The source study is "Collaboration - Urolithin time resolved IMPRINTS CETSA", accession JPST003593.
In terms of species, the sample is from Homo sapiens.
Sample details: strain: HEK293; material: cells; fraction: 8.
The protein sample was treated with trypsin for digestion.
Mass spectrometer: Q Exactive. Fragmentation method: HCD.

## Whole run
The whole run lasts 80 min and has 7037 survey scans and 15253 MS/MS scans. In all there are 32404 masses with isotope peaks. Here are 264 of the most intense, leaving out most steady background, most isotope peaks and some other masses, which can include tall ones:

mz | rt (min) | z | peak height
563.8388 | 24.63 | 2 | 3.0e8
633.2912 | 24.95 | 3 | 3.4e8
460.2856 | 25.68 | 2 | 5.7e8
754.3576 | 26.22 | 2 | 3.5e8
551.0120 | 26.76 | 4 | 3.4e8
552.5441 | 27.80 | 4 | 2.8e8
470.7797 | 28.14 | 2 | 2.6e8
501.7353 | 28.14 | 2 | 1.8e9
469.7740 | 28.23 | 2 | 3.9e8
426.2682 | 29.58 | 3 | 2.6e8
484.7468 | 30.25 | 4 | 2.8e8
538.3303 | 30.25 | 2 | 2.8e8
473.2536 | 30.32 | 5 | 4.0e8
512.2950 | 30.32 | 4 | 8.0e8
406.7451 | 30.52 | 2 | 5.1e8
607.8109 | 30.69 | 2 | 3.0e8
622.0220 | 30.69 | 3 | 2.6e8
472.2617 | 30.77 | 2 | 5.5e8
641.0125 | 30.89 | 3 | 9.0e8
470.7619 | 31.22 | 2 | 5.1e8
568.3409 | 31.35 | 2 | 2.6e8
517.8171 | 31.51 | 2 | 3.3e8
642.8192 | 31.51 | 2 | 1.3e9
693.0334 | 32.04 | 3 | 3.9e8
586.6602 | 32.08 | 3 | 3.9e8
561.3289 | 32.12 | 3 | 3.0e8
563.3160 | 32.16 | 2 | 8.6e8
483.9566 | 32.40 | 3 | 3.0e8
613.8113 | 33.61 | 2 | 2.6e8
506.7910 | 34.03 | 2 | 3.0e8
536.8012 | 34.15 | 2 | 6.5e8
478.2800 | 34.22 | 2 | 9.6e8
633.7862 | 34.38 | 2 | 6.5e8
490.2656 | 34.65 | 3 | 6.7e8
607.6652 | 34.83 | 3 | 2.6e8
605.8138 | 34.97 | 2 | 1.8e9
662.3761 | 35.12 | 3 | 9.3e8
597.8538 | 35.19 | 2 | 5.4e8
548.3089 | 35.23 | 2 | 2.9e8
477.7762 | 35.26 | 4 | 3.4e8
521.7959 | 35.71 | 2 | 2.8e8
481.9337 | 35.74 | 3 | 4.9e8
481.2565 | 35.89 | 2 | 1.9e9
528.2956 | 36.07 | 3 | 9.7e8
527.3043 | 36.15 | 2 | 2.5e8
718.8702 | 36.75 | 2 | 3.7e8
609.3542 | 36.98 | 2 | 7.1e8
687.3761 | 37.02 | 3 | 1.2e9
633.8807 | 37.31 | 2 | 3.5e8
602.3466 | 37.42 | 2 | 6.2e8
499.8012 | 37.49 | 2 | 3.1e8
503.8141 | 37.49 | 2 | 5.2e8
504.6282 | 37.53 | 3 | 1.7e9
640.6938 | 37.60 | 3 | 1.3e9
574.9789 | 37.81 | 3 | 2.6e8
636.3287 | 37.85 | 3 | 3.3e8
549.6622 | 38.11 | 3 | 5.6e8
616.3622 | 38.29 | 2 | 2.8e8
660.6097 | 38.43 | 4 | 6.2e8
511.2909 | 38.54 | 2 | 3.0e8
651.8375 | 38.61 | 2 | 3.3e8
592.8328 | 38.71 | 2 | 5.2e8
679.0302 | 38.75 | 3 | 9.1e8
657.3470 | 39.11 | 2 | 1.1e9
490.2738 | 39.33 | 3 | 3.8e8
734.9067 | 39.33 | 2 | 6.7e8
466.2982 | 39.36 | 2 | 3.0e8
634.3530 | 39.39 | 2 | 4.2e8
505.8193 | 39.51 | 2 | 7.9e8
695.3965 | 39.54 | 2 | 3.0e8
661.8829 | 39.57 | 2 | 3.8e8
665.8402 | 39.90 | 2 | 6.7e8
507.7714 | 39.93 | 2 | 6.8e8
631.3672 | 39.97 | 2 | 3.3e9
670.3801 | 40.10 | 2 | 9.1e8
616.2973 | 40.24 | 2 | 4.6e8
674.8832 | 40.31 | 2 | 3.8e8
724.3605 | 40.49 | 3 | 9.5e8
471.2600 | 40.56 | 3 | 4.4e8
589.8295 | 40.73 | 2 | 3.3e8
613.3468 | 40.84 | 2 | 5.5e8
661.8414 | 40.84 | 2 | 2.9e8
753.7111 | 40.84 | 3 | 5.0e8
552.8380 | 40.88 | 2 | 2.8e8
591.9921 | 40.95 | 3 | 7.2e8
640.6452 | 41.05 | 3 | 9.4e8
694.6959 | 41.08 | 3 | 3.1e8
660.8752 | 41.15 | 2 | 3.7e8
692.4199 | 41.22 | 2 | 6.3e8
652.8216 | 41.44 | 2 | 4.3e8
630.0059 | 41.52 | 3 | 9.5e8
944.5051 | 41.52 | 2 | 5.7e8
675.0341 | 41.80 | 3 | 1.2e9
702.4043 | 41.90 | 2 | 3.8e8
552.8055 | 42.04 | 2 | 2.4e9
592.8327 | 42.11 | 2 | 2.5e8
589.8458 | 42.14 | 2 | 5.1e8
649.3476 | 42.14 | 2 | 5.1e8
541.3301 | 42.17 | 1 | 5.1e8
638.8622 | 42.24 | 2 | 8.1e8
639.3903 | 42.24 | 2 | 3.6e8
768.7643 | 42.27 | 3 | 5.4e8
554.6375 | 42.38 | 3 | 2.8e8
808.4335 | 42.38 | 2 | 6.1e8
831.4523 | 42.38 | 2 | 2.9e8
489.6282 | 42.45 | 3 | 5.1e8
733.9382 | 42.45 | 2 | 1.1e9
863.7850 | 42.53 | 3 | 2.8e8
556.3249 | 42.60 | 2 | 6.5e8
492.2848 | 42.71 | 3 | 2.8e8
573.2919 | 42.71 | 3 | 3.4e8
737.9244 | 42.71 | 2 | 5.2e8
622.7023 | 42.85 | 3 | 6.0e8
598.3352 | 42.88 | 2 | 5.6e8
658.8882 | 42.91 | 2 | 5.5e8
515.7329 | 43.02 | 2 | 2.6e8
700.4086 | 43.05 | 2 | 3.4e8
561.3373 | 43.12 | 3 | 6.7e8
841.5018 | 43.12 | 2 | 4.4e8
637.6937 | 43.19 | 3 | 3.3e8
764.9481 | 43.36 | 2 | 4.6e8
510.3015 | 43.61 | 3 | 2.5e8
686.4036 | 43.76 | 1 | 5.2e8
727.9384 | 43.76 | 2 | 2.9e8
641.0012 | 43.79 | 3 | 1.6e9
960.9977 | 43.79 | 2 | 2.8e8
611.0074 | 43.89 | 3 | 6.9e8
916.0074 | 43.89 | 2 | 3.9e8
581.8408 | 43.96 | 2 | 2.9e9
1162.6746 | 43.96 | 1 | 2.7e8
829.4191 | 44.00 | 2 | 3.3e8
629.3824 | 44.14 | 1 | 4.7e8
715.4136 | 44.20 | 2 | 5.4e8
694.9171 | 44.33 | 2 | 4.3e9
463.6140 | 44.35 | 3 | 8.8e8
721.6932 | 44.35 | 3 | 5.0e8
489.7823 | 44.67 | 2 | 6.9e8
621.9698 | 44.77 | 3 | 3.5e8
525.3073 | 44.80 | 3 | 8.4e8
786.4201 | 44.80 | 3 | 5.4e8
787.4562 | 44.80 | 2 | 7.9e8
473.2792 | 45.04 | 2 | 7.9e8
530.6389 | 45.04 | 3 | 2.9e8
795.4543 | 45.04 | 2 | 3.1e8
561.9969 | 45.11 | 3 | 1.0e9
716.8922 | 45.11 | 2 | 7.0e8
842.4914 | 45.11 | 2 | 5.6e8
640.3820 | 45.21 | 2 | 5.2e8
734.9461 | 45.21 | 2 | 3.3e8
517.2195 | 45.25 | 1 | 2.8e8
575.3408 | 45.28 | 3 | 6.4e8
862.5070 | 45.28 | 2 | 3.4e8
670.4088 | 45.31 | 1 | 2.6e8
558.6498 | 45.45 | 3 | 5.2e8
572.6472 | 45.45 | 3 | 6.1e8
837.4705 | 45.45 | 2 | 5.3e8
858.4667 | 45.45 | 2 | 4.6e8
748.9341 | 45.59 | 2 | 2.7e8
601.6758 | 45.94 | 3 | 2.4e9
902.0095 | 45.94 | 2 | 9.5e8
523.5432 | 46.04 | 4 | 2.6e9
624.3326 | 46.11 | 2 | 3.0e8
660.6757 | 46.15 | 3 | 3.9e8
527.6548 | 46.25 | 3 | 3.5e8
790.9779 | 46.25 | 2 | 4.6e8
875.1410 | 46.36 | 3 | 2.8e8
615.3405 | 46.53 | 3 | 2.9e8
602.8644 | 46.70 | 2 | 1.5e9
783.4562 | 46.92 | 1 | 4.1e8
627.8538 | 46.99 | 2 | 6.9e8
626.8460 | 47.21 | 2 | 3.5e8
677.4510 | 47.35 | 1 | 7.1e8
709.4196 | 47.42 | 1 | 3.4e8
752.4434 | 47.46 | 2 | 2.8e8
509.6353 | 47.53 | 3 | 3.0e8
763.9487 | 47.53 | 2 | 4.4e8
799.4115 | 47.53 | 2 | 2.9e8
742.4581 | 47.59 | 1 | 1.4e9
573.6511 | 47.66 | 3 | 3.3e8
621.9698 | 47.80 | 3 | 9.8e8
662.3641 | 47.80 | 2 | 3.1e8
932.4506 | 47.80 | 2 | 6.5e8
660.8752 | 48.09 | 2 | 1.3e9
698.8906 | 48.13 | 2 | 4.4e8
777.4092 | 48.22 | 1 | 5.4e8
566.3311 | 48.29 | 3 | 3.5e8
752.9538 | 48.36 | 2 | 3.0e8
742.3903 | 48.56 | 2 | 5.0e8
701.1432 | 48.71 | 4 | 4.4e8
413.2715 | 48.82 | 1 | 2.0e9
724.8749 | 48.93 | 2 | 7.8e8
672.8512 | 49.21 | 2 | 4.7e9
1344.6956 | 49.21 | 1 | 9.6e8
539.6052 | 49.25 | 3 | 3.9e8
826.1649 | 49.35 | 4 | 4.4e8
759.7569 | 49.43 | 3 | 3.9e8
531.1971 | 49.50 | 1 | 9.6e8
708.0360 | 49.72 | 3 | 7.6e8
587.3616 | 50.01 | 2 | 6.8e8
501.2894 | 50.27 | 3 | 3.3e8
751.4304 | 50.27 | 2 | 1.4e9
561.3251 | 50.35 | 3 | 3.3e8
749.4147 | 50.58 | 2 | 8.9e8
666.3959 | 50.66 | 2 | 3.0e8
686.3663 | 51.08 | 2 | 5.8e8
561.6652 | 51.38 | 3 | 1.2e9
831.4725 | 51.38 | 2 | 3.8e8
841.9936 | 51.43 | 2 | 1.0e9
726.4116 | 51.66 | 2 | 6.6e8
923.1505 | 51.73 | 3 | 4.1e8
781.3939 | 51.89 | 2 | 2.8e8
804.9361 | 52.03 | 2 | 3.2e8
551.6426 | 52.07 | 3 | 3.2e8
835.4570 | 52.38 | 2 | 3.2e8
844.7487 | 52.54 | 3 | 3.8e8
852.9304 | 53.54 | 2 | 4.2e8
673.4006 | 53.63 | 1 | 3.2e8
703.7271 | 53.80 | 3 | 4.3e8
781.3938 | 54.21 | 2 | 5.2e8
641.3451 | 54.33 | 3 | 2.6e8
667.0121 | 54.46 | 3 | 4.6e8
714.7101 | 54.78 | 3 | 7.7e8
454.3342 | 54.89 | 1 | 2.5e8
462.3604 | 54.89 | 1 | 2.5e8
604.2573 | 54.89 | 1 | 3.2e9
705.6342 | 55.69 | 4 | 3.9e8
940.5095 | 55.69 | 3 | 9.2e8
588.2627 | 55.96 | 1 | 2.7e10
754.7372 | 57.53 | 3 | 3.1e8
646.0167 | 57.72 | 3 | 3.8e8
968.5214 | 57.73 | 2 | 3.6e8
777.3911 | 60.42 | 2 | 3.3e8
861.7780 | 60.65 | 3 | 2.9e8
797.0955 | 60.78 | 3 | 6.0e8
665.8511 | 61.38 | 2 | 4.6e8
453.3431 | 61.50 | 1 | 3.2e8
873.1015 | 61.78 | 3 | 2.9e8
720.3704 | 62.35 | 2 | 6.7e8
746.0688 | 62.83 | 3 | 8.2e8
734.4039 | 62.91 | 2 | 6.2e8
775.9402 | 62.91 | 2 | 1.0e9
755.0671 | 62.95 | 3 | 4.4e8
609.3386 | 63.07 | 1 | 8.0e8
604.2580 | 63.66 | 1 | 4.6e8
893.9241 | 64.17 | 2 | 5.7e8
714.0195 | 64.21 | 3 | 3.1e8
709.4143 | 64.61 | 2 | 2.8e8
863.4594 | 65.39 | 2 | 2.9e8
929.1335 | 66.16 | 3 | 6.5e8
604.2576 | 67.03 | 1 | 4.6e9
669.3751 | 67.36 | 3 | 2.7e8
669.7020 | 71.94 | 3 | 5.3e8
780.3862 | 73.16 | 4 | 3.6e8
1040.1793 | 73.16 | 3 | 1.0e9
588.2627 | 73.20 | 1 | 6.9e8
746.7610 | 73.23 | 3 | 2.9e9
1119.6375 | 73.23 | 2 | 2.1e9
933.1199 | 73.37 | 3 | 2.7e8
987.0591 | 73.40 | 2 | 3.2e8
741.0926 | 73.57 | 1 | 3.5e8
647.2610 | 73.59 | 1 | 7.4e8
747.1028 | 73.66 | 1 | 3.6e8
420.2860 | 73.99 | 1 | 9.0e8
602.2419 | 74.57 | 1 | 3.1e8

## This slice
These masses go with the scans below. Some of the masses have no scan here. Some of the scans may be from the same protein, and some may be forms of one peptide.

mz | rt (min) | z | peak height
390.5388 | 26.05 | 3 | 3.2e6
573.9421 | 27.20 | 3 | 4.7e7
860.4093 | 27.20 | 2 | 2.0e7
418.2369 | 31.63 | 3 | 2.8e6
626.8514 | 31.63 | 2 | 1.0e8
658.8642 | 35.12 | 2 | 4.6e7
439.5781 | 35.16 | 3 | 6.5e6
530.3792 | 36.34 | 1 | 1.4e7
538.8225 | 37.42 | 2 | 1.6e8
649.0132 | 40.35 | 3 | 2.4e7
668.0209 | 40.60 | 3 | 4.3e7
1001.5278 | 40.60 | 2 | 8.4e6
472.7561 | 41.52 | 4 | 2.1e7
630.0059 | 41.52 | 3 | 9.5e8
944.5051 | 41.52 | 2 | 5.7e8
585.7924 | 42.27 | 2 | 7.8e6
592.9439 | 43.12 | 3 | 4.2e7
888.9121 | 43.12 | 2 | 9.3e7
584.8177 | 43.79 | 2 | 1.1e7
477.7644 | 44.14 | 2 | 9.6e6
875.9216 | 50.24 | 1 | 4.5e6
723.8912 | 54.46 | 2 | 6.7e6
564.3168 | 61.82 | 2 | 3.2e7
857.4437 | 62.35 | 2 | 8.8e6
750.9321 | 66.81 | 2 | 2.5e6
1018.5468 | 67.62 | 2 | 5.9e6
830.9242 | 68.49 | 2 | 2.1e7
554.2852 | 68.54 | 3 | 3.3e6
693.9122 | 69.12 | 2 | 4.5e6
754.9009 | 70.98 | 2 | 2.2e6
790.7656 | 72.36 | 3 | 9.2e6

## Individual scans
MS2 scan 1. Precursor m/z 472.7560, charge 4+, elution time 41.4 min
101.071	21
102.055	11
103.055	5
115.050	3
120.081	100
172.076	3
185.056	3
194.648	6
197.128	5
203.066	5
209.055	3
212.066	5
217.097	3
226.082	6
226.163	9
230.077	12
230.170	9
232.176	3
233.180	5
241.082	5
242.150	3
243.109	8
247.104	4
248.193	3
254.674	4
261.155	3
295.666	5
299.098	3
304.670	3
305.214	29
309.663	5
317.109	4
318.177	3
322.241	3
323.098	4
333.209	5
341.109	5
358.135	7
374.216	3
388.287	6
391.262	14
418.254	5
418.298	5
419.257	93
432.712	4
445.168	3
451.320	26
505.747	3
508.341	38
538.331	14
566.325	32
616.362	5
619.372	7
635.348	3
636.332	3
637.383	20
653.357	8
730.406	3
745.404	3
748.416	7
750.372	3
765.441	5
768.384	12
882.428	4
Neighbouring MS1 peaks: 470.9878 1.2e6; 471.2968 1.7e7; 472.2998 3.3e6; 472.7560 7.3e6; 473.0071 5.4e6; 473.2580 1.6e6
What it could be:
- (tmtpro)-NFSDNQLQEGK(tmtpro) - very strong, 99%
From: Transgelin-2 (TAGLN2, P37802)
Labelled peaks: 120.081 -> F immonium, 419.257 -> b1, 508.341 -> y2, 566.325 -> b2, 305.214 -> whole tag, 451.320 -> y1, 101.071 -> Q immonium, 637.383 -> y3, 538.331 -> a2, 391.262 -> a1, 768.384 -> b4, 230.077 -> internal DN, 102.055 -> E immonium, 226.163 -> y1 2+, 653.357 -> b3, 243.109 -> internal NQ, 748.416 -> y4-NH3, 358.135 -> internal DNQ, 619.372 -> y3-H2O, 765.441 -> y4, 203.066 -> internal SD, 254.674 -> y2 2+, 882.428 -> b5, 317.109 -> internal SDN, 299.098 -> internal SDN-H2O, 242.150 -> internal QL, 185.056 -> internal SD-H2O, 445.168 -> internal SDNQ, 635.348 -> b3-H2O, 374.216 -> y4-H2O 2+, 636.332 -> b3-NH3, 750.372 -> b4-H2O

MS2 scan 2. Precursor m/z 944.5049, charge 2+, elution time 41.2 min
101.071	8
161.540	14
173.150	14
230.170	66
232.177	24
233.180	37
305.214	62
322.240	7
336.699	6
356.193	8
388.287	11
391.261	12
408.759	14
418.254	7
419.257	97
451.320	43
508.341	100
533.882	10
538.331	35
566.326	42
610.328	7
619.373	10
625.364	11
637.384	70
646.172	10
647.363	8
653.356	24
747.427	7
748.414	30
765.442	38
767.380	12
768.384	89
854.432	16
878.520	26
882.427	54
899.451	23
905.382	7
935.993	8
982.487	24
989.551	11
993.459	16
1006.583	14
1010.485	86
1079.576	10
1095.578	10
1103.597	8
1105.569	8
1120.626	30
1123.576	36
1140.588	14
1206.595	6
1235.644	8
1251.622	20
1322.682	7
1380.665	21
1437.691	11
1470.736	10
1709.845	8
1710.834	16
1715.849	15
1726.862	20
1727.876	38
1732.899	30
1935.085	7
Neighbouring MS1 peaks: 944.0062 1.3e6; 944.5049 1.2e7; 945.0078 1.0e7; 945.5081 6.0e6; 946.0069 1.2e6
The same neutral mass as scan 1, in a different charge state and at about the same time. Shared peaks include scan 1's b2, b3, b4, b5, y1, y2, y3 and y4.
What it could be:
- (tmtpro)-NFSDNQLQEGK(tmtpro) - very strong, 99%
From: Transgelin-2 (TAGLN2, P37802)
Labelled peaks: 508.341 -> y2, 419.257 -> b1, 768.384 -> b4, 1010.485 -> b6, 637.384 -> y3, 305.214 -> whole tag, 882.427 -> b5, 451.320 -> y1, 566.326 -> b2, 765.442 -> y4, 1123.576 -> b7, 538.331 -> a2, 748.414 -> y4-NH3, 1120.626 -> y7, 878.520 -> y5, 653.356 -> b3, 982.487 -> a6, 1380.665 -> b9, 1251.622 -> b8, 854.432 -> a5, 993.459 -> b6-NH3, 1006.583 -> y6, 391.261 -> a1, 1437.691 -> b10, 989.551 -> y6-NH3, 625.364 -> a3, 1095.578 -> a7, 619.373 -> y3-H2O, 1235.644 -> y8, 1103.597 -> y7-NH3, 935.993 -> p-NH3 2+, 101.071 -> Q immonium, 356.193 -> internal NQL, 1322.682 -> y9, 747.427 -> y4-H2O

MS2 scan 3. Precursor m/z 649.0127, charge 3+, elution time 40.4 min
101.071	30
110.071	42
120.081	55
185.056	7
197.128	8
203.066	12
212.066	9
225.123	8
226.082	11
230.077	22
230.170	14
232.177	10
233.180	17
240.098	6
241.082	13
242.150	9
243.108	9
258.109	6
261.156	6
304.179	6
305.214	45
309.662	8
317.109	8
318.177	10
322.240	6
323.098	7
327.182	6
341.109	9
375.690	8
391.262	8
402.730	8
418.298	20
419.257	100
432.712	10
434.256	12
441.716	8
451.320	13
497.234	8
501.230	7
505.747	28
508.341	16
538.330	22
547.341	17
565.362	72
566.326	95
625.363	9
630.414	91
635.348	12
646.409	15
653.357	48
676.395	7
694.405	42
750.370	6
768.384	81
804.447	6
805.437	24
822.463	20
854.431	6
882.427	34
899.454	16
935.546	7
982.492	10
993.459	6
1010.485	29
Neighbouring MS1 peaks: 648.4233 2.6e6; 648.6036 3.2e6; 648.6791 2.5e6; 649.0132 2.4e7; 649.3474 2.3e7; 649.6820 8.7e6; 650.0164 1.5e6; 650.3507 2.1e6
Compared with scan 2, the neutral mass is about 57.02 Da heavier. Shared peaks include scan 2's b1, b2, b3, b4, b5, b6, y1 and y2. Shifted by that mass: scan 2's y3 to 694.405, y4 to 822.463, y5 to 935.546.
What it could be:
- (tmtpro)-NFSDNQLQE(cam)GK(tmtpro) - moderate, 70%
- another sequence or form - very weak, 30%
From: Transgelin-2 (TAGLN2, P37802), if the peptide is right
Labelled peaks: 419.257 -> b1, 566.326 -> b2, 768.384 -> b4, 120.081 -> F immonium, 653.357 -> b3, 305.214 -> whole tag, 694.405 -> y3, 882.427 -> b5, 101.071 -> Q immonium, 1010.485 -> b6, 805.437 -> y4-NH3, 538.330 -> a2, 230.077 -> internal DN, 822.463 -> y4, 508.341 -> y2, 451.320 -> y1, 203.066 -> internal SD, 635.348 -> b3-H2O, 982.492 -> a6, 243.108 -> internal NQ, 625.363 -> a3, 242.150 -> internal QL, 402.730 -> y4-H2O 2+, 317.109 -> internal SDN, 391.262 -> a1, 935.546 -> y5, 185.056 -> internal SD-H2O, 676.395 -> y3-H2O, 750.370 -> b4-H2O, 854.431 -> a5, 993.459 -> b6-NH3, 804.447 -> y4-H2O

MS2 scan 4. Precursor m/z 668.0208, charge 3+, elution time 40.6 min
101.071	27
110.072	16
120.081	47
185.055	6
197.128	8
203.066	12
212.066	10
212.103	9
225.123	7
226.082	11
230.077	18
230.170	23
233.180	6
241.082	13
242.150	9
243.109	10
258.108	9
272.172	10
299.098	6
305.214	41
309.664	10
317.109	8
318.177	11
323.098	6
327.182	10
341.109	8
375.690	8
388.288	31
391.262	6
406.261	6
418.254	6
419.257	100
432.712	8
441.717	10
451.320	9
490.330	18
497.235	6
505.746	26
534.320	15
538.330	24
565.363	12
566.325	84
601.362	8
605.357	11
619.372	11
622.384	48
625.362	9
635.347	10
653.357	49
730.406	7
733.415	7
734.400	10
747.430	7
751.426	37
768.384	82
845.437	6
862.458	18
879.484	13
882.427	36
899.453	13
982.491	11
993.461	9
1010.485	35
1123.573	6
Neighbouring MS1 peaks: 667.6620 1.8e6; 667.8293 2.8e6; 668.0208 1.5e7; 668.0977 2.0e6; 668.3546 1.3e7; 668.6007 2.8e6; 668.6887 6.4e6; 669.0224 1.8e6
Relative to scan 2, the neutral mass is about 114.05 Da heavier. Shared peaks include that scan's b1, b2, b3, b4, b5, b6 and b7. Moved by the same mass: scan 2's y1 to 565.363 (y2 here), y2 to 622.384 (y3 here), y3 to 751.426 (y4 here), y4 to 879.484 (y5 here).
What it could be:
- (tmtpro)-NFSDNQLQEGK(tmtpro)N - very strong, 99%
From: Transgelin-2 (TAGLN2, P37802)
Labelled peaks: 419.257 -> b1, 566.325 -> b2, 768.384 -> b4, 653.357 -> b3, 622.384 -> y3, 120.081 -> F immonium, 305.214 -> whole tag, 751.426 -> y4, 882.427 -> b5, 1010.485 -> b6, 101.071 -> Q immonium, 538.330 -> a2, 862.458 -> y5-NH3, 230.077 -> internal DN, 490.330 -> internal GK(tmtpro), 879.484 -> y5, 565.363 -> y2, 203.066 -> internal SD, 619.372 -> internal EGK(tmtpro), 605.357 -> y3-NH3, 982.491 -> a6, 734.400 -> y4-NH3, 635.347 -> b3-H2O, 243.109 -> internal NQ, 242.150 -> internal QL, 258.108 -> internal QE, 993.461 -> b6-NH3, 625.362 -> a3, 317.109 -> internal SDN, 601.362 -> internal EGK(tmtpro)-H2O, 733.415 -> y4-H2O, 747.430 -> internal QEGK(tmtpro), 299.098 -> internal SDN-H2O, 391.262 -> a1, 1123.573 -> b7, 185.055 -> internal SD-H2O

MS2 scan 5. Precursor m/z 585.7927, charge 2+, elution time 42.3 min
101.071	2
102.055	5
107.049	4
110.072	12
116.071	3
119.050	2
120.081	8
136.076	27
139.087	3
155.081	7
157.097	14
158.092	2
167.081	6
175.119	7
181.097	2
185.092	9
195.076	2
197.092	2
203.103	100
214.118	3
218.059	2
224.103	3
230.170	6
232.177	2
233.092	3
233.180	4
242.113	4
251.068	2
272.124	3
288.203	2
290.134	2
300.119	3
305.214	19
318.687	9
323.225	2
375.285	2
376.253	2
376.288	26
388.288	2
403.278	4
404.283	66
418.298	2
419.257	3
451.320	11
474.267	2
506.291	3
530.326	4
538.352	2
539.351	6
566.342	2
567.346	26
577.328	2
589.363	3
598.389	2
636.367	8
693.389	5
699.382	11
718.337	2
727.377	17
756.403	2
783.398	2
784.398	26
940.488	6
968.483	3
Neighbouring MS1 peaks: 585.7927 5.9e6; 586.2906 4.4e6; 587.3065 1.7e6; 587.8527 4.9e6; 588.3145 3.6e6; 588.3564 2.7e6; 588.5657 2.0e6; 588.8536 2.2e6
What it could be:
- (tmtpro)-VYC(cam)GPSPS - very strong, 98%
From: Host cell factor 1 (HCFC1, P51610)
Labelled peaks: 203.103 -> y2, 404.283 -> b1, 136.076 -> Y immonium, 784.398 -> b4, 376.288 -> a1, 567.346 -> b2, 305.214 -> whole tag, 727.377 -> b3, 699.382 -> a3, 185.092 -> y2-H2O, 155.081 -> internal GP, 940.488 -> a6, 539.351 -> a2, 242.113 -> internal GPS, 224.103 -> internal GPS-H2O, 272.124 -> y3-H2O, 968.483 -> b6, 756.403 -> a4, 290.134 -> y3, 218.059 -> internal C(cam)G

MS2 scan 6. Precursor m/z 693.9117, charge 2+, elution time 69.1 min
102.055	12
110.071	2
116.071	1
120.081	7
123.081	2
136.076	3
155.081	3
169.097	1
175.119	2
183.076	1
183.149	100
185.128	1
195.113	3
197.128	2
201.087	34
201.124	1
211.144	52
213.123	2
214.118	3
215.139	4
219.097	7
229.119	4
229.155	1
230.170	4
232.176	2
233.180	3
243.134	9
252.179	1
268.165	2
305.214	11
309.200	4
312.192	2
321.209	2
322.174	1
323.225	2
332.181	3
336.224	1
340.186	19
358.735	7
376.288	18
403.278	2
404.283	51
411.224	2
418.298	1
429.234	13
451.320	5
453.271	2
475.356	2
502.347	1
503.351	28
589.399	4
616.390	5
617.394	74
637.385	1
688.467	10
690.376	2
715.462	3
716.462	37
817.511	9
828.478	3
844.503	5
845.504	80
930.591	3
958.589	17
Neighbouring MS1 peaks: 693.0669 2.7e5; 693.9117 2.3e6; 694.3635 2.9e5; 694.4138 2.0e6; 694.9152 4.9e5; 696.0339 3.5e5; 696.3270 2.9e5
What it could be:
- (tmtpro)-VVNVELPIEA - very strong, 99%
From: Heat shock protein 105 kDa (HSPH1, Q92598)
Labelled peaks: 183.149 -> internal LP-CO, 845.504 -> b5, 617.394 -> b3, 211.144 -> internal LP, 404.283 -> b1, 716.462 -> b4, 201.087 -> y2-H2O, 503.351 -> b2, 340.186 -> internal ELP, 376.288 -> a1, 958.589 -> b6, 429.234 -> y4, 102.055 -> E immonium, 305.214 -> whole tag, 688.467 -> a4, 243.134 -> internal EL, 817.511 -> a5, 219.097 -> y2, 215.139 -> internal EL-CO, 229.119 -> internal VE, 589.399 -> a3, 930.591 -> a6, 332.181 -> y3, 828.478 -> b5-NH3, 214.118 -> internal VN, 475.356 -> a2, 453.271 -> internal ELPI, 411.224 -> y4-H2O, 201.124 -> internal VE-CO, 322.174 -> internal ELP-H2O

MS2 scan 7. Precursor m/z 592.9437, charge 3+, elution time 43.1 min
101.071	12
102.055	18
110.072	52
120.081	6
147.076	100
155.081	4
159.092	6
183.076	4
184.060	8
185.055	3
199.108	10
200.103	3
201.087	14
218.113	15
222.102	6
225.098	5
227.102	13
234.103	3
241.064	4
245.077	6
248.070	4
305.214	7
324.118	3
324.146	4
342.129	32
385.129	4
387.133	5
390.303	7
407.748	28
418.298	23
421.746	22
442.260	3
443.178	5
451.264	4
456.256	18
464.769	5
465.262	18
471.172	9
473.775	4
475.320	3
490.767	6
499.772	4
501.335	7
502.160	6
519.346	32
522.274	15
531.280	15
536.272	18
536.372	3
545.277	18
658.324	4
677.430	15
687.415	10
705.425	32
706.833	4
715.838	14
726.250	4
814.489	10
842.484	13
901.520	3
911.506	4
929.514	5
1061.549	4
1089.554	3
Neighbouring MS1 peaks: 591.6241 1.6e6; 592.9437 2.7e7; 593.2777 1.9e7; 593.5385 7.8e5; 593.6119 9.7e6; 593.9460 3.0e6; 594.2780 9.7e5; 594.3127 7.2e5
What it could be:
- (tmtpro)-LTWHSC(cam)PEDEAQ - very strong, 99%
From: Chromobox protein homolog 3 (CBX3, Q13185)
Labelled peaks: 147.076 -> y1, 110.072 -> H immonium, 519.346 -> b2, 705.425 -> b3, 342.129 -> internal PED, 418.298 -> b1, 421.746 -> b4 2+, 456.256 -> b5-H2O 2+, 465.262 -> b5 2+, 536.272 -> b6-H2O 2+, 545.277 -> b6 2+, 102.055 -> E immonium, 218.113 -> y2, 677.430 -> a3, 201.087 -> y2-NH3, 715.838 -> b9 2+, 227.102 -> internal PE, 842.484 -> b4, 101.071 -> Q immonium, 687.415 -> b3-H2O, 199.108 -> internal PE-CO, 814.489 -> a4, 471.172 -> internal PEDE, 501.335 -> b2-H2O, 390.303 -> a1, 305.214 -> whole tag, 245.077 -> internal ED, 502.160 -> internal C(cam)PED, 159.092 -> W immonium, 225.098 -> internal HS, 929.514 -> b5, 387.133 -> internal C(cam)PE, 706.833 -> b9-H2O 2+, 248.070 -> internal SC(cam), 385.129 -> internal HSC(cam), 658.324 -> b8 2+, 324.146 -> internal WH, 1061.549 -> a6, 911.506 -> b5-H2O, 200.103 -> y2-H2O, 324.118 -> internal PED-H2O, 901.520 -> a5, 1089.554 -> b6

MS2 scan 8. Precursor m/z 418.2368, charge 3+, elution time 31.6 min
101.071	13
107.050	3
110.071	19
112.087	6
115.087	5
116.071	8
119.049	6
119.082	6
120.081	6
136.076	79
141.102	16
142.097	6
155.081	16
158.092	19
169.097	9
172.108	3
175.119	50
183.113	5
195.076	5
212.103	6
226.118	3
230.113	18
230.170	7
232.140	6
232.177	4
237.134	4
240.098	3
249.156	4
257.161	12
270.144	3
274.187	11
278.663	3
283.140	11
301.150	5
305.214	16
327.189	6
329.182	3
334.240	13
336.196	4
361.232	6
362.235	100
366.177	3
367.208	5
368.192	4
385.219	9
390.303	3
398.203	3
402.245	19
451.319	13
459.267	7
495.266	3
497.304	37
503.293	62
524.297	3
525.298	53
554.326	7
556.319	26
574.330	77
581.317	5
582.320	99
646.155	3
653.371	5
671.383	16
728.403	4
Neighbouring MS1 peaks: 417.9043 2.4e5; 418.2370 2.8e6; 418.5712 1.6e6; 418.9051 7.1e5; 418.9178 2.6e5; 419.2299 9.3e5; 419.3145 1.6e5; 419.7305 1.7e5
What it could be:
- (tmtpro)-GYGPATQVR - very strong, 99%
From: Host cell factor 1 (HCFC1, P51610) (or a close relative)
Labelled peaks: 362.235 -> b1, 582.320 -> b3, 136.076 -> Y immonium, 574.330 -> y5, 503.293 -> y4, 525.298 -> b2, 175.119 -> y1, 497.304 -> a2, 556.319 -> y5-H2O, 158.092 -> y1-NH3, 402.245 -> y3, 230.113 -> internal TQ, 141.102 -> internal PA-CO, 671.383 -> y6, 155.081 -> internal GP, 305.214 -> whole tag, 101.071 -> Q immonium, 334.240 -> a1, 257.161 -> y2-NH3, 283.140 -> internal ATQ-H2O, 274.187 -> y2, 169.097 -> internal PA, 385.219 -> y3-NH3, 554.326 -> a3, 112.087 -> R-NH3 immonium, 327.189 -> y6-H2O 2+, 212.103 -> internal TQ-H2O, 301.150 -> internal ATQ, 653.371 -> y6-H2O, 336.196 -> y6 2+, 728.403 -> y7, 398.203 -> internal PATQ, 278.663 -> y5-H2O 2+, 329.182 -> internal TQV, 226.118 -> internal GPA, 270.144 -> internal PAT

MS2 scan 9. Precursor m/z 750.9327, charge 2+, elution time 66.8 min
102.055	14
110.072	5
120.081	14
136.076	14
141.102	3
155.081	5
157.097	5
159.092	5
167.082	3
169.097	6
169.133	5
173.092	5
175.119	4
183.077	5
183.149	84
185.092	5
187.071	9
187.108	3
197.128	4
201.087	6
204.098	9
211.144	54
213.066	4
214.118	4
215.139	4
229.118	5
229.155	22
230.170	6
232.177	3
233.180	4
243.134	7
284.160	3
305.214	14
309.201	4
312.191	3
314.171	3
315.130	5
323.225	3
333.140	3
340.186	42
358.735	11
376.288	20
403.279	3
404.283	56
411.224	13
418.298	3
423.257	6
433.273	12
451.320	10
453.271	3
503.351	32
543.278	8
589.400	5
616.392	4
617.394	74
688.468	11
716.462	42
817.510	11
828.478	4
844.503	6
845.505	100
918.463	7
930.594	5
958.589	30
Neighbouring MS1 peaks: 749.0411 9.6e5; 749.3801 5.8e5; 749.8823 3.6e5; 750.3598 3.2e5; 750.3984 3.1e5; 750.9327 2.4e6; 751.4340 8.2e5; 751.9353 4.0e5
Relative to scan 6, the neutral mass is about 114.04 Da heavier. Recurring here: scan 6's b1, b2, b3, b4, b5 and b6. Shifted by that mass: scan 6's y2 to 333.140 (y3 here), y4 to 543.278 (y5 here).
What it could be:
- (tmtpro)-VVNVELPIEAN - very strong, 99%
From: Heat shock protein 105 kDa (HSPH1, Q92598)
Labelled peaks: 845.505 -> b5, 183.149 -> internal LP-CO, 617.394 -> b3, 404.283 -> b1, 211.144 -> internal LP, 340.186 -> internal ELP, 716.462 -> b4, 503.351 -> b2, 958.589 -> b6, 376.288 -> a1, 305.214 -> whole tag, 102.055 -> E immonium, 411.224 -> internal PIEA, 688.468 -> a4, 817.510 -> a5, 204.098 -> y2, 187.071 -> y2-NH3, 543.278 -> y5, 243.134 -> internal EL, 201.087 -> internal EA, 183.077 -> internal EA-H2O, 315.130 -> y3-H2O, 930.594 -> a6, 173.092 -> internal EA-CO, 589.400 -> a3, 229.118 -> internal VE, 828.478 -> b5-NH3, 214.118 -> internal VN, 215.139 -> internal EL-CO, 314.171 -> internal IEA, 453.271 -> internal ELPI, 333.140 -> y3

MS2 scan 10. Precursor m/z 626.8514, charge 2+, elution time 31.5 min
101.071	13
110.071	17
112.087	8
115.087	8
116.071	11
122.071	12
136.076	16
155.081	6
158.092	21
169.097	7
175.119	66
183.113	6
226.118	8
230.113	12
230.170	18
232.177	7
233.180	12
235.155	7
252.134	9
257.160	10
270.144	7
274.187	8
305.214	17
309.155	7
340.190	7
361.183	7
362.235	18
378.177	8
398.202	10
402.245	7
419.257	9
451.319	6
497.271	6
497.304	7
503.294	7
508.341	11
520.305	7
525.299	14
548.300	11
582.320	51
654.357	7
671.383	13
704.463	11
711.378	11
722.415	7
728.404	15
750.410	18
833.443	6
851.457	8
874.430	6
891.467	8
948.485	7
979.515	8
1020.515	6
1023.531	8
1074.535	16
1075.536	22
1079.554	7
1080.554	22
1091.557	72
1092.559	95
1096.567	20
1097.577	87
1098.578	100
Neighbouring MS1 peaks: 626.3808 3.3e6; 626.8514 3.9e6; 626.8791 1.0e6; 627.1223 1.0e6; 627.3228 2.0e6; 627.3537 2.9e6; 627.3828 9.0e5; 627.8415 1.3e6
Same neutral mass as scan 8, in a different charge state and at about the same time. Shared peaks include that scan's b2, b3, y1, y2, y3, y4, y6 and y7.
What it could be:
- (tmtpro)-GYGPATQVR - very strong, 99%
From: Host cell factor 1 (HCFC1, P51610) (or a close relative)
Labelled peaks: 175.119 -> y1, 582.320 -> b3, 158.092 -> y1-NH3, 750.410 -> b5, 362.235 -> b1, 305.214 -> whole tag, 136.076 -> Y immonium, 728.404 -> y7, 525.299 -> b2, 101.071 -> Q immonium, 671.383 -> y6, 711.378 -> y7-NH3, 257.160 -> y2-NH3, 398.202 -> internal PATQ, 252.134 -> internal PAT-H2O, 112.087 -> R-NH3 immonium, 274.187 -> y2, 851.457 -> b6, 979.515 -> b7, 226.118 -> internal GPA, 891.467 -> y8, 654.357 -> y6-NH3, 497.304 -> a2, 722.415 -> a5, 402.245 -> y3, 270.144 -> internal PAT, 503.294 -> y4, 833.443 -> b6-H2O, 497.271 -> internal PATQV

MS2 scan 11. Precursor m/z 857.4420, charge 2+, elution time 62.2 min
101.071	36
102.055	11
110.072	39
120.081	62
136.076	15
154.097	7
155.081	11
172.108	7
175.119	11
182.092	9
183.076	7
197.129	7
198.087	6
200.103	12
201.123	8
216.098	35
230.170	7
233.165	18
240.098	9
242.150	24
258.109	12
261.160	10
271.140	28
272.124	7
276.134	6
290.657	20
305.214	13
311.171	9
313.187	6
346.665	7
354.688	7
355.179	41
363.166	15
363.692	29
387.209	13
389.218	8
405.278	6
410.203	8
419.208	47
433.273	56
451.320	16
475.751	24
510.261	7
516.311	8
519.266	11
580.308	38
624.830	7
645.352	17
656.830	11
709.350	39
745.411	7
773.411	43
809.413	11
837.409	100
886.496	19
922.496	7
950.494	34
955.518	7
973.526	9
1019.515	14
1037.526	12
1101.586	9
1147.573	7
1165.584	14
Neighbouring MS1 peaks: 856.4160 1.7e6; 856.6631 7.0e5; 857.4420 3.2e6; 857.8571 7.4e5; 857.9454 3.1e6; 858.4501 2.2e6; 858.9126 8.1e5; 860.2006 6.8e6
What it could be:
- (tmtpro)-QM(ox)EQISQFLQAA - very strong, 99%
From: Transgelin-2 (TAGLN2, P37802)
Labelled peaks: 837.409 -> b4, 120.081 -> F immonium, 433.273 -> b1, 773.411 -> b4-CH4SO, 709.350 -> b3, 580.308 -> b2, 101.071 -> Q immonium, 950.494 -> b5, 271.140 -> y3-H2O, 886.496 -> b5-CH4SO, 645.352 -> b3-CH4SO, 363.166 -> internal SQF, 1165.584 -> b7, 1019.515 -> b6-H2O, 305.214 -> whole tag, 1037.526 -> b6, 102.055 -> E immonium, 809.413 -> a4, 973.526 -> b6-CH4SO, 1101.586 -> b7-CH4SO, 389.218 -> internal QFL, 516.311 -> b2-CH4SO, 922.496 -> a5, 1147.573 -> b7-H2O, 272.124 -> y3-NH3, 313.187 -> internal LQA, 405.278 -> a1

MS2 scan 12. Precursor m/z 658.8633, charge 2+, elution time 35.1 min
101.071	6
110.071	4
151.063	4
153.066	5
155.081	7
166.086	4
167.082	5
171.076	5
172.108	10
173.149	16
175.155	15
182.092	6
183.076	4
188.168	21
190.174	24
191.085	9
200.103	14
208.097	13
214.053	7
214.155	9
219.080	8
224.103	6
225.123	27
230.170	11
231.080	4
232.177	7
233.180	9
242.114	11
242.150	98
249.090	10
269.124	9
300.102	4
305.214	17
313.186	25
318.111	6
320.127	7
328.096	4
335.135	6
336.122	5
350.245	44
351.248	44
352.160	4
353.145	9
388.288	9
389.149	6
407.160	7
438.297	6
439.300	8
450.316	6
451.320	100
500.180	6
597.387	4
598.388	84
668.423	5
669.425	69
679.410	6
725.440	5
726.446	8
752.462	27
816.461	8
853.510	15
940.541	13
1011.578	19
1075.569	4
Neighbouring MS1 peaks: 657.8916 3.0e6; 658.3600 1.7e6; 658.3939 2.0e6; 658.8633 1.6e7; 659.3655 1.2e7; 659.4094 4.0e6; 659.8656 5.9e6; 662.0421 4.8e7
What it could be:
- IQASTM(ox)AFK(tmtpro) - very strong, 99%
From: Transgelin-2 (TAGLN2, P37802)
Labelled peaks: 451.320 -> y1, 242.150 -> b2, 598.388 -> y2, 669.425 -> y3, 752.462 -> y4-CH4SO, 225.123 -> b2-NH3, 313.186 -> b3, 1011.578 -> y7-CH4SO, 305.214 -> whole tag, 853.510 -> y5-CH4SO, 200.103 -> internal QA, 940.541 -> y6-CH4SO, 249.090 -> internal TM(ox), 172.108 -> internal QA-CO, 214.155 -> a2, 191.085 -> internal M(ox)A-CO, 816.461 -> y4, 219.080 -> internal M(ox)A, 320.127 -> internal TM(ox)A, 407.160 -> internal ASTM(ox), 318.111 -> internal STM(ox)-H2O, 101.071 -> Q immonium, 336.122 -> internal STM(ox), 231.080 -> internal TM(ox)-H2O, 1075.569 -> y7

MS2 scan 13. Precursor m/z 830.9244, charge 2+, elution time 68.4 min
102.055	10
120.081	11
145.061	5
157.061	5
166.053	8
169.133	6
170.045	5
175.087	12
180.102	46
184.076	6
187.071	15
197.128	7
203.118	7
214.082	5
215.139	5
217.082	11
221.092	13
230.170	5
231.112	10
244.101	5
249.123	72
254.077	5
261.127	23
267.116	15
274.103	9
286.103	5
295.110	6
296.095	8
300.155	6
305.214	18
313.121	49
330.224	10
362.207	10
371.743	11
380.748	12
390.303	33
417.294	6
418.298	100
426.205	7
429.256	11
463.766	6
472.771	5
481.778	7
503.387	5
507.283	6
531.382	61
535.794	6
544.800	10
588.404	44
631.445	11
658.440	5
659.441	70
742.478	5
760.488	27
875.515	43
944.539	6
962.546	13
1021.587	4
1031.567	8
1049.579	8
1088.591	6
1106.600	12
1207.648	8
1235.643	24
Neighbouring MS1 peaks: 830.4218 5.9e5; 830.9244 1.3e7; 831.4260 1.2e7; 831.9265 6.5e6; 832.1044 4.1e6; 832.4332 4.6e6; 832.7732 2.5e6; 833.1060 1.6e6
What it could be:
- (tmtpro)-IIGATDSSGELM(ox)F - very strong, 99%
From: Chromobox protein homolog 3 (CBX3, Q13185) (or a close relative)
Labelled peaks: 418.298 -> b1, 249.123 -> y2-CH4SO, 659.441 -> b4, 531.382 -> b2, 313.121 -> y2, 588.404 -> b3, 875.515 -> b6, 390.303 -> a1, 760.488 -> b5, 1235.643 -> b10, 261.127 -> internal LM(ox), 305.214 -> whole tag, 187.071 -> internal GE, 962.546 -> b7, 1106.600 -> b9, 631.445 -> a4, 120.081 -> F immonium, 217.082 -> internal TD, 362.207 -> y3-CH4SO, 102.055 -> E immonium, 274.103 -> internal SGE, 1049.579 -> b8, 1031.567 -> b8-H2O, 1207.648 -> a10, 426.205 -> y3, 295.110 -> y2-H2O, 1088.591 -> b9-H2O, 300.155 -> internal GEL, 944.539 -> b7-H2O, 503.387 -> a2, 145.061 -> internal SG, 742.478 -> b5-H2O, 1021.587 -> a8

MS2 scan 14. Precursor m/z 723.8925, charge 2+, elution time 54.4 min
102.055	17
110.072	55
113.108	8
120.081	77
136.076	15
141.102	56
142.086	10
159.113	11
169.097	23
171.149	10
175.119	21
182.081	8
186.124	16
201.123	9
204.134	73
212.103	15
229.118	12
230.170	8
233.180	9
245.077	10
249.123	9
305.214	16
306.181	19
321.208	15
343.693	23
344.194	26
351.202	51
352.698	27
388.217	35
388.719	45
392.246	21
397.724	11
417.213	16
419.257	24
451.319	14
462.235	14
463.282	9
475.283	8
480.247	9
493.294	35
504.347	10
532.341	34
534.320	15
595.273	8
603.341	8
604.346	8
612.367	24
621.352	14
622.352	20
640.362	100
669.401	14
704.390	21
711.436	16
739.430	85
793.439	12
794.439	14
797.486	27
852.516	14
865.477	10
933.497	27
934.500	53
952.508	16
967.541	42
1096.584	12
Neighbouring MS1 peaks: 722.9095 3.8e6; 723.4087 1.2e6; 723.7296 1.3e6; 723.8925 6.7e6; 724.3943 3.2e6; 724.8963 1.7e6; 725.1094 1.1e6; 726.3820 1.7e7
What it could be: unidentified

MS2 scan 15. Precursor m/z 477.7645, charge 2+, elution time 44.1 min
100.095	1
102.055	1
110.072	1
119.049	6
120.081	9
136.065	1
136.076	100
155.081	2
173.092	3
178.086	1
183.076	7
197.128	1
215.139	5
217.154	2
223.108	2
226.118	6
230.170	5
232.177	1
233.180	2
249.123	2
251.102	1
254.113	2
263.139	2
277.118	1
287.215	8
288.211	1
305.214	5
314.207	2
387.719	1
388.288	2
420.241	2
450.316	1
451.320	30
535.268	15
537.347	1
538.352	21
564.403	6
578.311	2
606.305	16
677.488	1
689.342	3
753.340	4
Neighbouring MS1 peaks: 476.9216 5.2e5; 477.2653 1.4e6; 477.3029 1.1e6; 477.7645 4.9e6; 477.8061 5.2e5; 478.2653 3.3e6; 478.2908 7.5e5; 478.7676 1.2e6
What it could be: not identified

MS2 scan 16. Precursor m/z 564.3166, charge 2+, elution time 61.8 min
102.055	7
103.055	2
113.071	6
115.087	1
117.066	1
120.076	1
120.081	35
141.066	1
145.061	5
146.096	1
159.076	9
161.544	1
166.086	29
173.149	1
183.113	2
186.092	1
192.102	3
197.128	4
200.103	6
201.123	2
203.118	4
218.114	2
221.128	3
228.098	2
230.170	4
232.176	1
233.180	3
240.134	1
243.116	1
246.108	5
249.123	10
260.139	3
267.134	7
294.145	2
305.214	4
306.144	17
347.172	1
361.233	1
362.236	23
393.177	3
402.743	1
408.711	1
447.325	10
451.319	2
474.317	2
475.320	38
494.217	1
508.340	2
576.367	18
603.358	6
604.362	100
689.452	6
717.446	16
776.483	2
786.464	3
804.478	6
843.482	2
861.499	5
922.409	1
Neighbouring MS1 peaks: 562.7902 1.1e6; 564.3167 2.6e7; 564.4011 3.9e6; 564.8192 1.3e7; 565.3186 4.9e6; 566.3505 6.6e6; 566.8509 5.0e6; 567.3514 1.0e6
What it could be:
- (tmtpro)-GLEISGTF - very strong, 99%
From: AP-2 complex subunit beta (AP2B1, P63010) (or a close relative)
Labelled peaks: 604.362 -> b3, 475.320 -> b2, 120.081 -> F immonium, 166.086 -> y1, 362.236 -> b1, 576.367 -> a3, 306.144 -> y3-H2O, 717.446 -> b4, 249.123 -> y2-H2O, 447.325 -> a2, 159.076 -> internal GT, 267.134 -> y2, 102.055 -> E immonium, 804.478 -> b5, 689.452 -> a4, 246.108 -> internal SGT, 861.499 -> b6, 145.061 -> internal SG, 305.214 -> whole tag, 393.177 -> y4-H2O, 786.464 -> b5-H2O, 183.113 -> internal IS-H2O, 843.482 -> b6-H2O, 228.098 -> internal SGT-H2O, 776.483 -> a5, 201.123 -> internal IS, 117.066 -> internal SG-CO, 141.066 -> internal GT-H2O

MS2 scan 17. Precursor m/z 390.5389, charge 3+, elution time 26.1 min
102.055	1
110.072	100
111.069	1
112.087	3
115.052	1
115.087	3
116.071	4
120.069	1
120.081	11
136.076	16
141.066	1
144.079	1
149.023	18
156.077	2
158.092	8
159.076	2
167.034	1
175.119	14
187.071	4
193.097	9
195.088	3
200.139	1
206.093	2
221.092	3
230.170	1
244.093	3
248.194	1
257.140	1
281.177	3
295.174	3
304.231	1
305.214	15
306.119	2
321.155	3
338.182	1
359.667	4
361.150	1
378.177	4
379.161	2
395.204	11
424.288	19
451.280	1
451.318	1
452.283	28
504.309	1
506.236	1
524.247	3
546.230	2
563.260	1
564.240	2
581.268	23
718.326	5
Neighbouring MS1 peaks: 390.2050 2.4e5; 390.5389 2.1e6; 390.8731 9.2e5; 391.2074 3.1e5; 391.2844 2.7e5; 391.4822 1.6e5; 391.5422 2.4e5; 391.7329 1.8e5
What it could be:
- (tmtpro)-FHGEGYR - very strong, 99%
From: Protein LTO1 homolog (LTO1, Q8WV07)
Labelled peaks: 110.072 -> H immonium, 452.283 -> b1, 581.268 -> y5, 424.288 -> a1, 136.076 -> Y immonium, 305.214 -> whole tag, 175.119 -> y1, 120.081 -> F immonium, 395.204 -> y3, 193.097 -> internal GY-CO, 158.092 -> y1-NH3, 718.326 -> y6, 359.667 -> y6 2+, 187.071 -> internal GE, 378.177 -> y3-NH3, 524.247 -> y4, 195.088 -> internal HG, 295.174 -> b2 2+, 221.092 -> internal GY, 112.087 -> R-NH3 immonium, 321.155 -> y2-NH3, 244.093 -> internal GEG, 564.240 -> y5-NH3, 159.076 -> internal GE-CO, 338.182 -> y2, 102.055 -> E immonium, 563.260 -> y5-H2O, 506.236 -> y4-H2O

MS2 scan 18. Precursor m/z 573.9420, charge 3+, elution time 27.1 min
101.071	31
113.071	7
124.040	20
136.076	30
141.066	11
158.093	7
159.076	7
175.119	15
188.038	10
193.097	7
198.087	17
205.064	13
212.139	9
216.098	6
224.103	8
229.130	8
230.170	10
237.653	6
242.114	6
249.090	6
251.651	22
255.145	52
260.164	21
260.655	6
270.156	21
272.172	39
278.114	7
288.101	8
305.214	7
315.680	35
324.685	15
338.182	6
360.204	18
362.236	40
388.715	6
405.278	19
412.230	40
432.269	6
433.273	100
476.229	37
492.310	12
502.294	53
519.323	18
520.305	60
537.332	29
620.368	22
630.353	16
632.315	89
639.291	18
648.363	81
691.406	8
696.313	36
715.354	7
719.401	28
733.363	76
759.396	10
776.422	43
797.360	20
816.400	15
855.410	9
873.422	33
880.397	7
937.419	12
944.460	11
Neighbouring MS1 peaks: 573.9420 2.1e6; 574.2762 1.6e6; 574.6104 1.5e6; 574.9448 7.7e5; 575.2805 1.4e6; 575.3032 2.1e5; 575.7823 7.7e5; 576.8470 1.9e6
What it could be:
- (tmtpro)-GASQAGM(ox)TGYGM(ox)PR - very strong, 99%
From: Transgelin-2 (TAGLN2, P37802) (or a close relative)
Labelled peaks: 433.273 -> b2, 632.315 -> y6-CH4SO, 648.363 -> b4, 733.363 -> y7-CH4SO, 520.305 -> b3, 502.294 -> b3-H2O, 255.145 -> y2-NH3, 776.422 -> b6, 412.230 -> y4-CH4SO, 362.236 -> b1, 272.172 -> y2, 476.229 -> y4, 696.313 -> y6, 101.071 -> Q immonium, 136.076 -> Y immonium, 719.401 -> b5, 620.368 -> a4, 797.360 -> y7, 405.278 -> a2, 639.291 -> y5, 198.087 -> internal SQ-H2O, 630.353 -> b4-H2O, 175.119 -> y1, 205.064 -> internal GM(ox), 937.419 -> y9-CH4SO, 492.310 -> a3, 141.066 -> internal AS-H2O, 759.396 -> b6-NH3, 691.406 -> a5, 880.397 -> y8-CH4SO, 305.214 -> whole tag, 159.076 -> internal AS, 278.114 -> internal GYG, 158.093 -> y1-NH3, 216.098 -> internal SQ, 249.090 -> internal M(ox)T

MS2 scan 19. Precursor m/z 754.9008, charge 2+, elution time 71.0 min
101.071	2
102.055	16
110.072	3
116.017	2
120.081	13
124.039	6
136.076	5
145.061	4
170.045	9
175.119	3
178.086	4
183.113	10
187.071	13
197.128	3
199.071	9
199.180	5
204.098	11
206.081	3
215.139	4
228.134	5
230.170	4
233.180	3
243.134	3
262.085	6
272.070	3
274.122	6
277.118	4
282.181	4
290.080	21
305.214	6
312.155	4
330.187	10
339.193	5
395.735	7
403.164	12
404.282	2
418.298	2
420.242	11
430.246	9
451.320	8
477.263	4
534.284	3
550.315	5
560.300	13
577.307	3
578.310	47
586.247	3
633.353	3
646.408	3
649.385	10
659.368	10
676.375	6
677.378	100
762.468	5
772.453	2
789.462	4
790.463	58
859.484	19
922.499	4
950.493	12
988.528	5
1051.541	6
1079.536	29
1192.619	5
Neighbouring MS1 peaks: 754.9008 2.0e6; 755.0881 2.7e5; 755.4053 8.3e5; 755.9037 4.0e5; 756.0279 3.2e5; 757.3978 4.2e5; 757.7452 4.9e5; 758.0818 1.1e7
What it could be:
- (tmtpro)-DGTVLC(cam)ELINA - very strong, 99%
From: Transgelin-2 (TAGLN2, P37802)
Labelled peaks: 677.378 -> b4, 790.463 -> b5, 578.310 -> b3, 1079.536 -> b7, 290.080 -> internal C(cam)E, 102.055 -> E immonium, 187.071 -> y2-NH3, 560.300 -> b3-H2O, 950.493 -> b6, 403.164 -> internal LC(cam)E, 204.098 -> y2, 420.242 -> b1, 649.385 -> a4, 659.368 -> b4-H2O, 274.122 -> internal LC(cam), 1051.541 -> a7, 262.085 -> internal C(cam)E-CO, 305.214 -> whole tag, 228.134 -> internal IN, 762.468 -> a5, 550.315 -> a3, 1192.619 -> b8, 215.139 -> internal EL-CO, 477.263 -> b2, 922.499 -> a6, 243.134 -> internal EL, 272.070 -> internal C(cam)E-H2O, 772.453 -> b5-H2O

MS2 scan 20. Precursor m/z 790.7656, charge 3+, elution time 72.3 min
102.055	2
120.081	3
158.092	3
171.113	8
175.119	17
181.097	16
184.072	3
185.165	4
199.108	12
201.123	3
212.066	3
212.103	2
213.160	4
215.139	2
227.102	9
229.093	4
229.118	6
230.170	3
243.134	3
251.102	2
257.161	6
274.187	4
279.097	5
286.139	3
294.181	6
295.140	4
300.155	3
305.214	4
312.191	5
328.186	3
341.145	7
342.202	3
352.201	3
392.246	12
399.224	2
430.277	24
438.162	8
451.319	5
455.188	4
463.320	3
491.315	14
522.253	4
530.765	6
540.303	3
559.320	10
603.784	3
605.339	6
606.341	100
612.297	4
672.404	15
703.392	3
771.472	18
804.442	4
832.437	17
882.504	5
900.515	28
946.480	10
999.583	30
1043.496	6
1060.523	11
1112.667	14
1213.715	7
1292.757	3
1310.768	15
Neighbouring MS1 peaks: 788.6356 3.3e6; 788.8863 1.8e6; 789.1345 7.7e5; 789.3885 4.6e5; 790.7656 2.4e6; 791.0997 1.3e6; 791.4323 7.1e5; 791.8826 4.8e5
What it could be:
- (tmtpro)-SVDPENNPTLVEVLEGVVR - very strong, 99%
From: Transportin-3 (TNPO3, Q9Y5L0)
Labelled peaks: 606.341 -> b3, 999.583 -> y9, 900.515 -> y8, 430.277 -> y4, 771.472 -> y7, 832.437 -> b5, 175.119 -> y1, 181.097 -> internal PT-H2O, 672.404 -> y6, 1310.768 -> y12, 1112.667 -> y10, 491.315 -> b2, 392.246 -> b1, 199.108 -> internal PT, 1060.523 -> b7, 559.320 -> y5, 946.480 -> b6, 227.102 -> internal PE, 171.113 -> internal PT-CO, 341.145 -> internal PEN, 1213.715 -> y11, 229.118 -> internal VE, 257.161 -> y2-NH3, 294.181 -> internal PTL-H2O, 1043.496 -> b7-NH3, 312.191 -> internal PTL, 882.504 -> y8-H2O, 274.187 -> y2, 229.093 -> internal NN, 213.160 -> internal LV, 185.165 -> internal LV-CO, 804.442 -> a5, 455.188 -> internal PENN, 305.214 -> whole tag, 463.320 -> a2, 342.202 -> internal LVE, 201.123 -> internal VE-CO, 1292.757 -> y12-H2O, 158.092 -> y1-NH3, 243.134 -> internal LE, 300.155 -> internal LEG, 703.392 -> b4, 286.139 -> internal EGV, 540.303 -> internal PTLVE, 328.186 -> internal VEV, 399.224 -> internal VLEG, 102.055 -> E immonium, 212.103 -> internal NP, 215.139 -> internal TL

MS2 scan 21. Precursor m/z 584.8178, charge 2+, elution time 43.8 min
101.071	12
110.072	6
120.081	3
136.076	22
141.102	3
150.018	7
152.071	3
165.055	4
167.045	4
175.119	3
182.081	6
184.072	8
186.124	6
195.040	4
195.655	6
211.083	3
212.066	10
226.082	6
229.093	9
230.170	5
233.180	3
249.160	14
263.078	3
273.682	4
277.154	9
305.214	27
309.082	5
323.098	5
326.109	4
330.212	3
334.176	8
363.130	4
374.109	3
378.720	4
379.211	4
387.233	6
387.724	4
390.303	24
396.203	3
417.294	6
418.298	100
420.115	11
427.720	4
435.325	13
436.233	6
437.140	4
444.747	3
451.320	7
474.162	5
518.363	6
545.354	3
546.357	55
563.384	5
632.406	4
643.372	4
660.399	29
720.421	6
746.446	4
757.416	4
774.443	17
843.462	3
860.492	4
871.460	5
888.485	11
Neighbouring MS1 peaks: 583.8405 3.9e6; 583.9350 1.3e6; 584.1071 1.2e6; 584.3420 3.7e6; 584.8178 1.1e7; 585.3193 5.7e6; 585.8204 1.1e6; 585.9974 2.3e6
What it could be:
- (tmtpro)-LQNNNVY - very strong, 99%
From: AP-2 complex subunit beta (AP2B1, P63010)
Labelled peaks: 418.298 -> b1, 546.357 -> b2, 660.399 -> b3, 305.214 -> whole tag, 390.303 -> a1, 136.076 -> Y immonium, 774.443 -> b4, 101.071 -> Q immonium, 888.485 -> b5, 229.093 -> internal NN, 182.081 -> y1, 518.363 -> a2, 871.460 -> b5-NH3, 643.372 -> b3-NH3, 746.446 -> a4, 632.406 -> a3, 860.492 -> a5, 757.416 -> b4-NH3

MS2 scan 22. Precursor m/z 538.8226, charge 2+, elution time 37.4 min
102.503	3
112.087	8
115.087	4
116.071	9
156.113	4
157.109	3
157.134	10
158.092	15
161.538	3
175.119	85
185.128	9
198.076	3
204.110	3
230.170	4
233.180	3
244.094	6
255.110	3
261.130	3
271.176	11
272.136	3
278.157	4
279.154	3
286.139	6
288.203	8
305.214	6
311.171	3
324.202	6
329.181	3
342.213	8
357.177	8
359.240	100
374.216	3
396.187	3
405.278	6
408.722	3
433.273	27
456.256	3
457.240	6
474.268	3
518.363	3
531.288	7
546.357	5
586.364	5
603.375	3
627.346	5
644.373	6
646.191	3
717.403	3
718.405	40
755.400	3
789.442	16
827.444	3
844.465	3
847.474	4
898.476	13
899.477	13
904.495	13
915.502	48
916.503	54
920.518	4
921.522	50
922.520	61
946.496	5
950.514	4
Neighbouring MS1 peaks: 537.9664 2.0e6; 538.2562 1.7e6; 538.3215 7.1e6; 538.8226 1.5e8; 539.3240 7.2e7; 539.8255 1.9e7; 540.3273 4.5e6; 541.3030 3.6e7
What it could be:
- (tmtpro)-QIGDALR - strong, 90%
- (tmtpro)-QIGDAIR - very weak, 5%
Leucine and isoleucine cannot be told apart here.
From: Alpha-aminoadipic semialdehyde dehydrogenase (ALDH7A1, P49419) (or a close relative)
Labelled peaks, taking the likeliest candidate: 359.240 -> y3, 175.119 -> y1, 718.405 -> b4, 433.273 -> b1, 789.442 -> b5, 158.092 -> y1-NH3, 271.176 -> y2-NH3, 157.134 -> internal AL-CO, 185.128 -> internal AL, 288.203 -> y2, 357.177 -> internal IGDA, 112.087 -> R-NH3 immonium, 342.213 -> y3-NH3, 531.288 -> y5, 244.094 -> internal GDA, 305.214 -> whole tag, 644.373 -> y6, 286.139 -> internal IGD, 457.240 -> y4-NH3, 405.278 -> a1, 546.357 -> b2, 627.346 -> y6-NH3, 474.268 -> y4, 456.256 -> y4-H2O, 157.109 -> y1-H2O, 603.375 -> b3, 518.363 -> a2

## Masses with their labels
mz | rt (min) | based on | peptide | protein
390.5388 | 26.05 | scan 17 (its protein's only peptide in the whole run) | (tmtpro)-FHGEGYR | LTO1 (rests on one peptide)
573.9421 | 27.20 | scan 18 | (tmtpro)-GASQAGM(ox)TGYGM(ox)PR | TAGLN2 (or a close relative)
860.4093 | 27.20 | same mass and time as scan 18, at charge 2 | (tmtpro)-GASQAGM(ox)TGYGM(ox)PR | TAGLN2 (or a close relative)
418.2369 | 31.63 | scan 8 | (tmtpro)-GYGPATQVR | HCFC1 (or a close relative)
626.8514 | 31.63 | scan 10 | (tmtpro)-GYGPATQVR | HCFC1 (or a close relative)
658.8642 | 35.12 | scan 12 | IQASTM(ox)AFK(tmtpro) | TAGLN2
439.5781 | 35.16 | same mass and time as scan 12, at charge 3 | IQASTM(ox)AFK(tmtpro) | TAGLN2
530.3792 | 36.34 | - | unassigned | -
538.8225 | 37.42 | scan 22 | (tmtpro)-QIGDALR | ALDH7A1 (or a close relative)
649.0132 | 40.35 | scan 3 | (tmtpro)-NFSDNQLQE(cam)GK(tmtpro) (uncertain) | TAGLN2, if the peptide is right
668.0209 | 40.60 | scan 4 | (tmtpro)-NFSDNQLQEGK(tmtpro)N | TAGLN2
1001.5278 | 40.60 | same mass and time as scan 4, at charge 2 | (tmtpro)-NFSDNQLQEGK(tmtpro)N | TAGLN2
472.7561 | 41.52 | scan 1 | (tmtpro)-NFSDNQLQEGK(tmtpro) | TAGLN2
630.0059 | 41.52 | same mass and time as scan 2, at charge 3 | (tmtpro)-NFSDNQLQEGK(tmtpro) | TAGLN2
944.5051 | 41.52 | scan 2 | (tmtpro)-NFSDNQLQEGK(tmtpro) | TAGLN2
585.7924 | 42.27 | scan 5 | (tmtpro)-VYC(cam)GPSPS | HCFC1
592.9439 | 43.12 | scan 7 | (tmtpro)-LTWHSC(cam)PEDEAQ | CBX3
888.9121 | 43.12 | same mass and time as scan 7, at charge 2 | (tmtpro)-LTWHSC(cam)PEDEAQ | CBX3
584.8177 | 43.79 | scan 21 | (tmtpro)-LQNNNVY | AP2B1
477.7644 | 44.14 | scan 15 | unassigned | -
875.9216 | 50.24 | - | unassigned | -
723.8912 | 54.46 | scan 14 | unassigned | -
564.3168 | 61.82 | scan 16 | (tmtpro)-GLEISGTF | AP2B1 (or a close relative)
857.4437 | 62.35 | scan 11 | (tmtpro)-QM(ox)EQISQFLQAA | TAGLN2
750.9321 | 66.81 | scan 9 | (tmtpro)-VVNVELPIEAN | HSPH1
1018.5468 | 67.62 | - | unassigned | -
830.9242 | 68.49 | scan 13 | (tmtpro)-IIGATDSSGELM(ox)F | CBX3 (or a close relative)
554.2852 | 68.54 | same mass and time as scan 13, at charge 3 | (tmtpro)-IIGATDSSGELM(ox)F | CBX3 (or a close relative)
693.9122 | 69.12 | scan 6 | (tmtpro)-VVNVELPIEA | HSPH1
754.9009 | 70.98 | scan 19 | (tmtpro)-DGTVLC(cam)ELINA | TAGLN2
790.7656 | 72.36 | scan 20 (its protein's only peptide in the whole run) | (tmtpro)-SVDPENNPTLVEVLEGVVR | TNPO3 (rests on one peptide)

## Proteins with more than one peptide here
- Scans 1, 2, 4, 11, 12, 18 and 19: 6 peptides of Transgelin-2 (TAGLN2, P37802). These scans cover residues 58-68, 80-100, 161-172 and 183-196 of its 199 residues. 1 of the peptides could also come from a close relative. Scan 3 may belong here too.
- Scans 5, 8 and 10: 2 peptides of Host cell factor 1 (HCFC1, P51610). These scans cover residues 1951-1958 and 1990-1998 of its 2035 residues. 1 of the peptides could also come from a close relative.
- Scans 6 and 9: 2 peptides of Heat shock protein 105 kDa (HSPH1, Q92598). These scans cover residues 591-601 of its 858 residues.
- Scans 7 and 13: 2 peptides of Chromobox protein homolog 3 (CBX3, Q13185). These scans cover residues 126-138 and 172-183 of its 183 residues. 1 of the peptides could also come from a close relative.
- Scans 16 and 21: 2 peptides of AP-2 complex subunit beta (AP2B1, P63010). These scans cover residues 722-729 and 868-874 of its 937 residues. 1 of the peptides could also come from a close relative.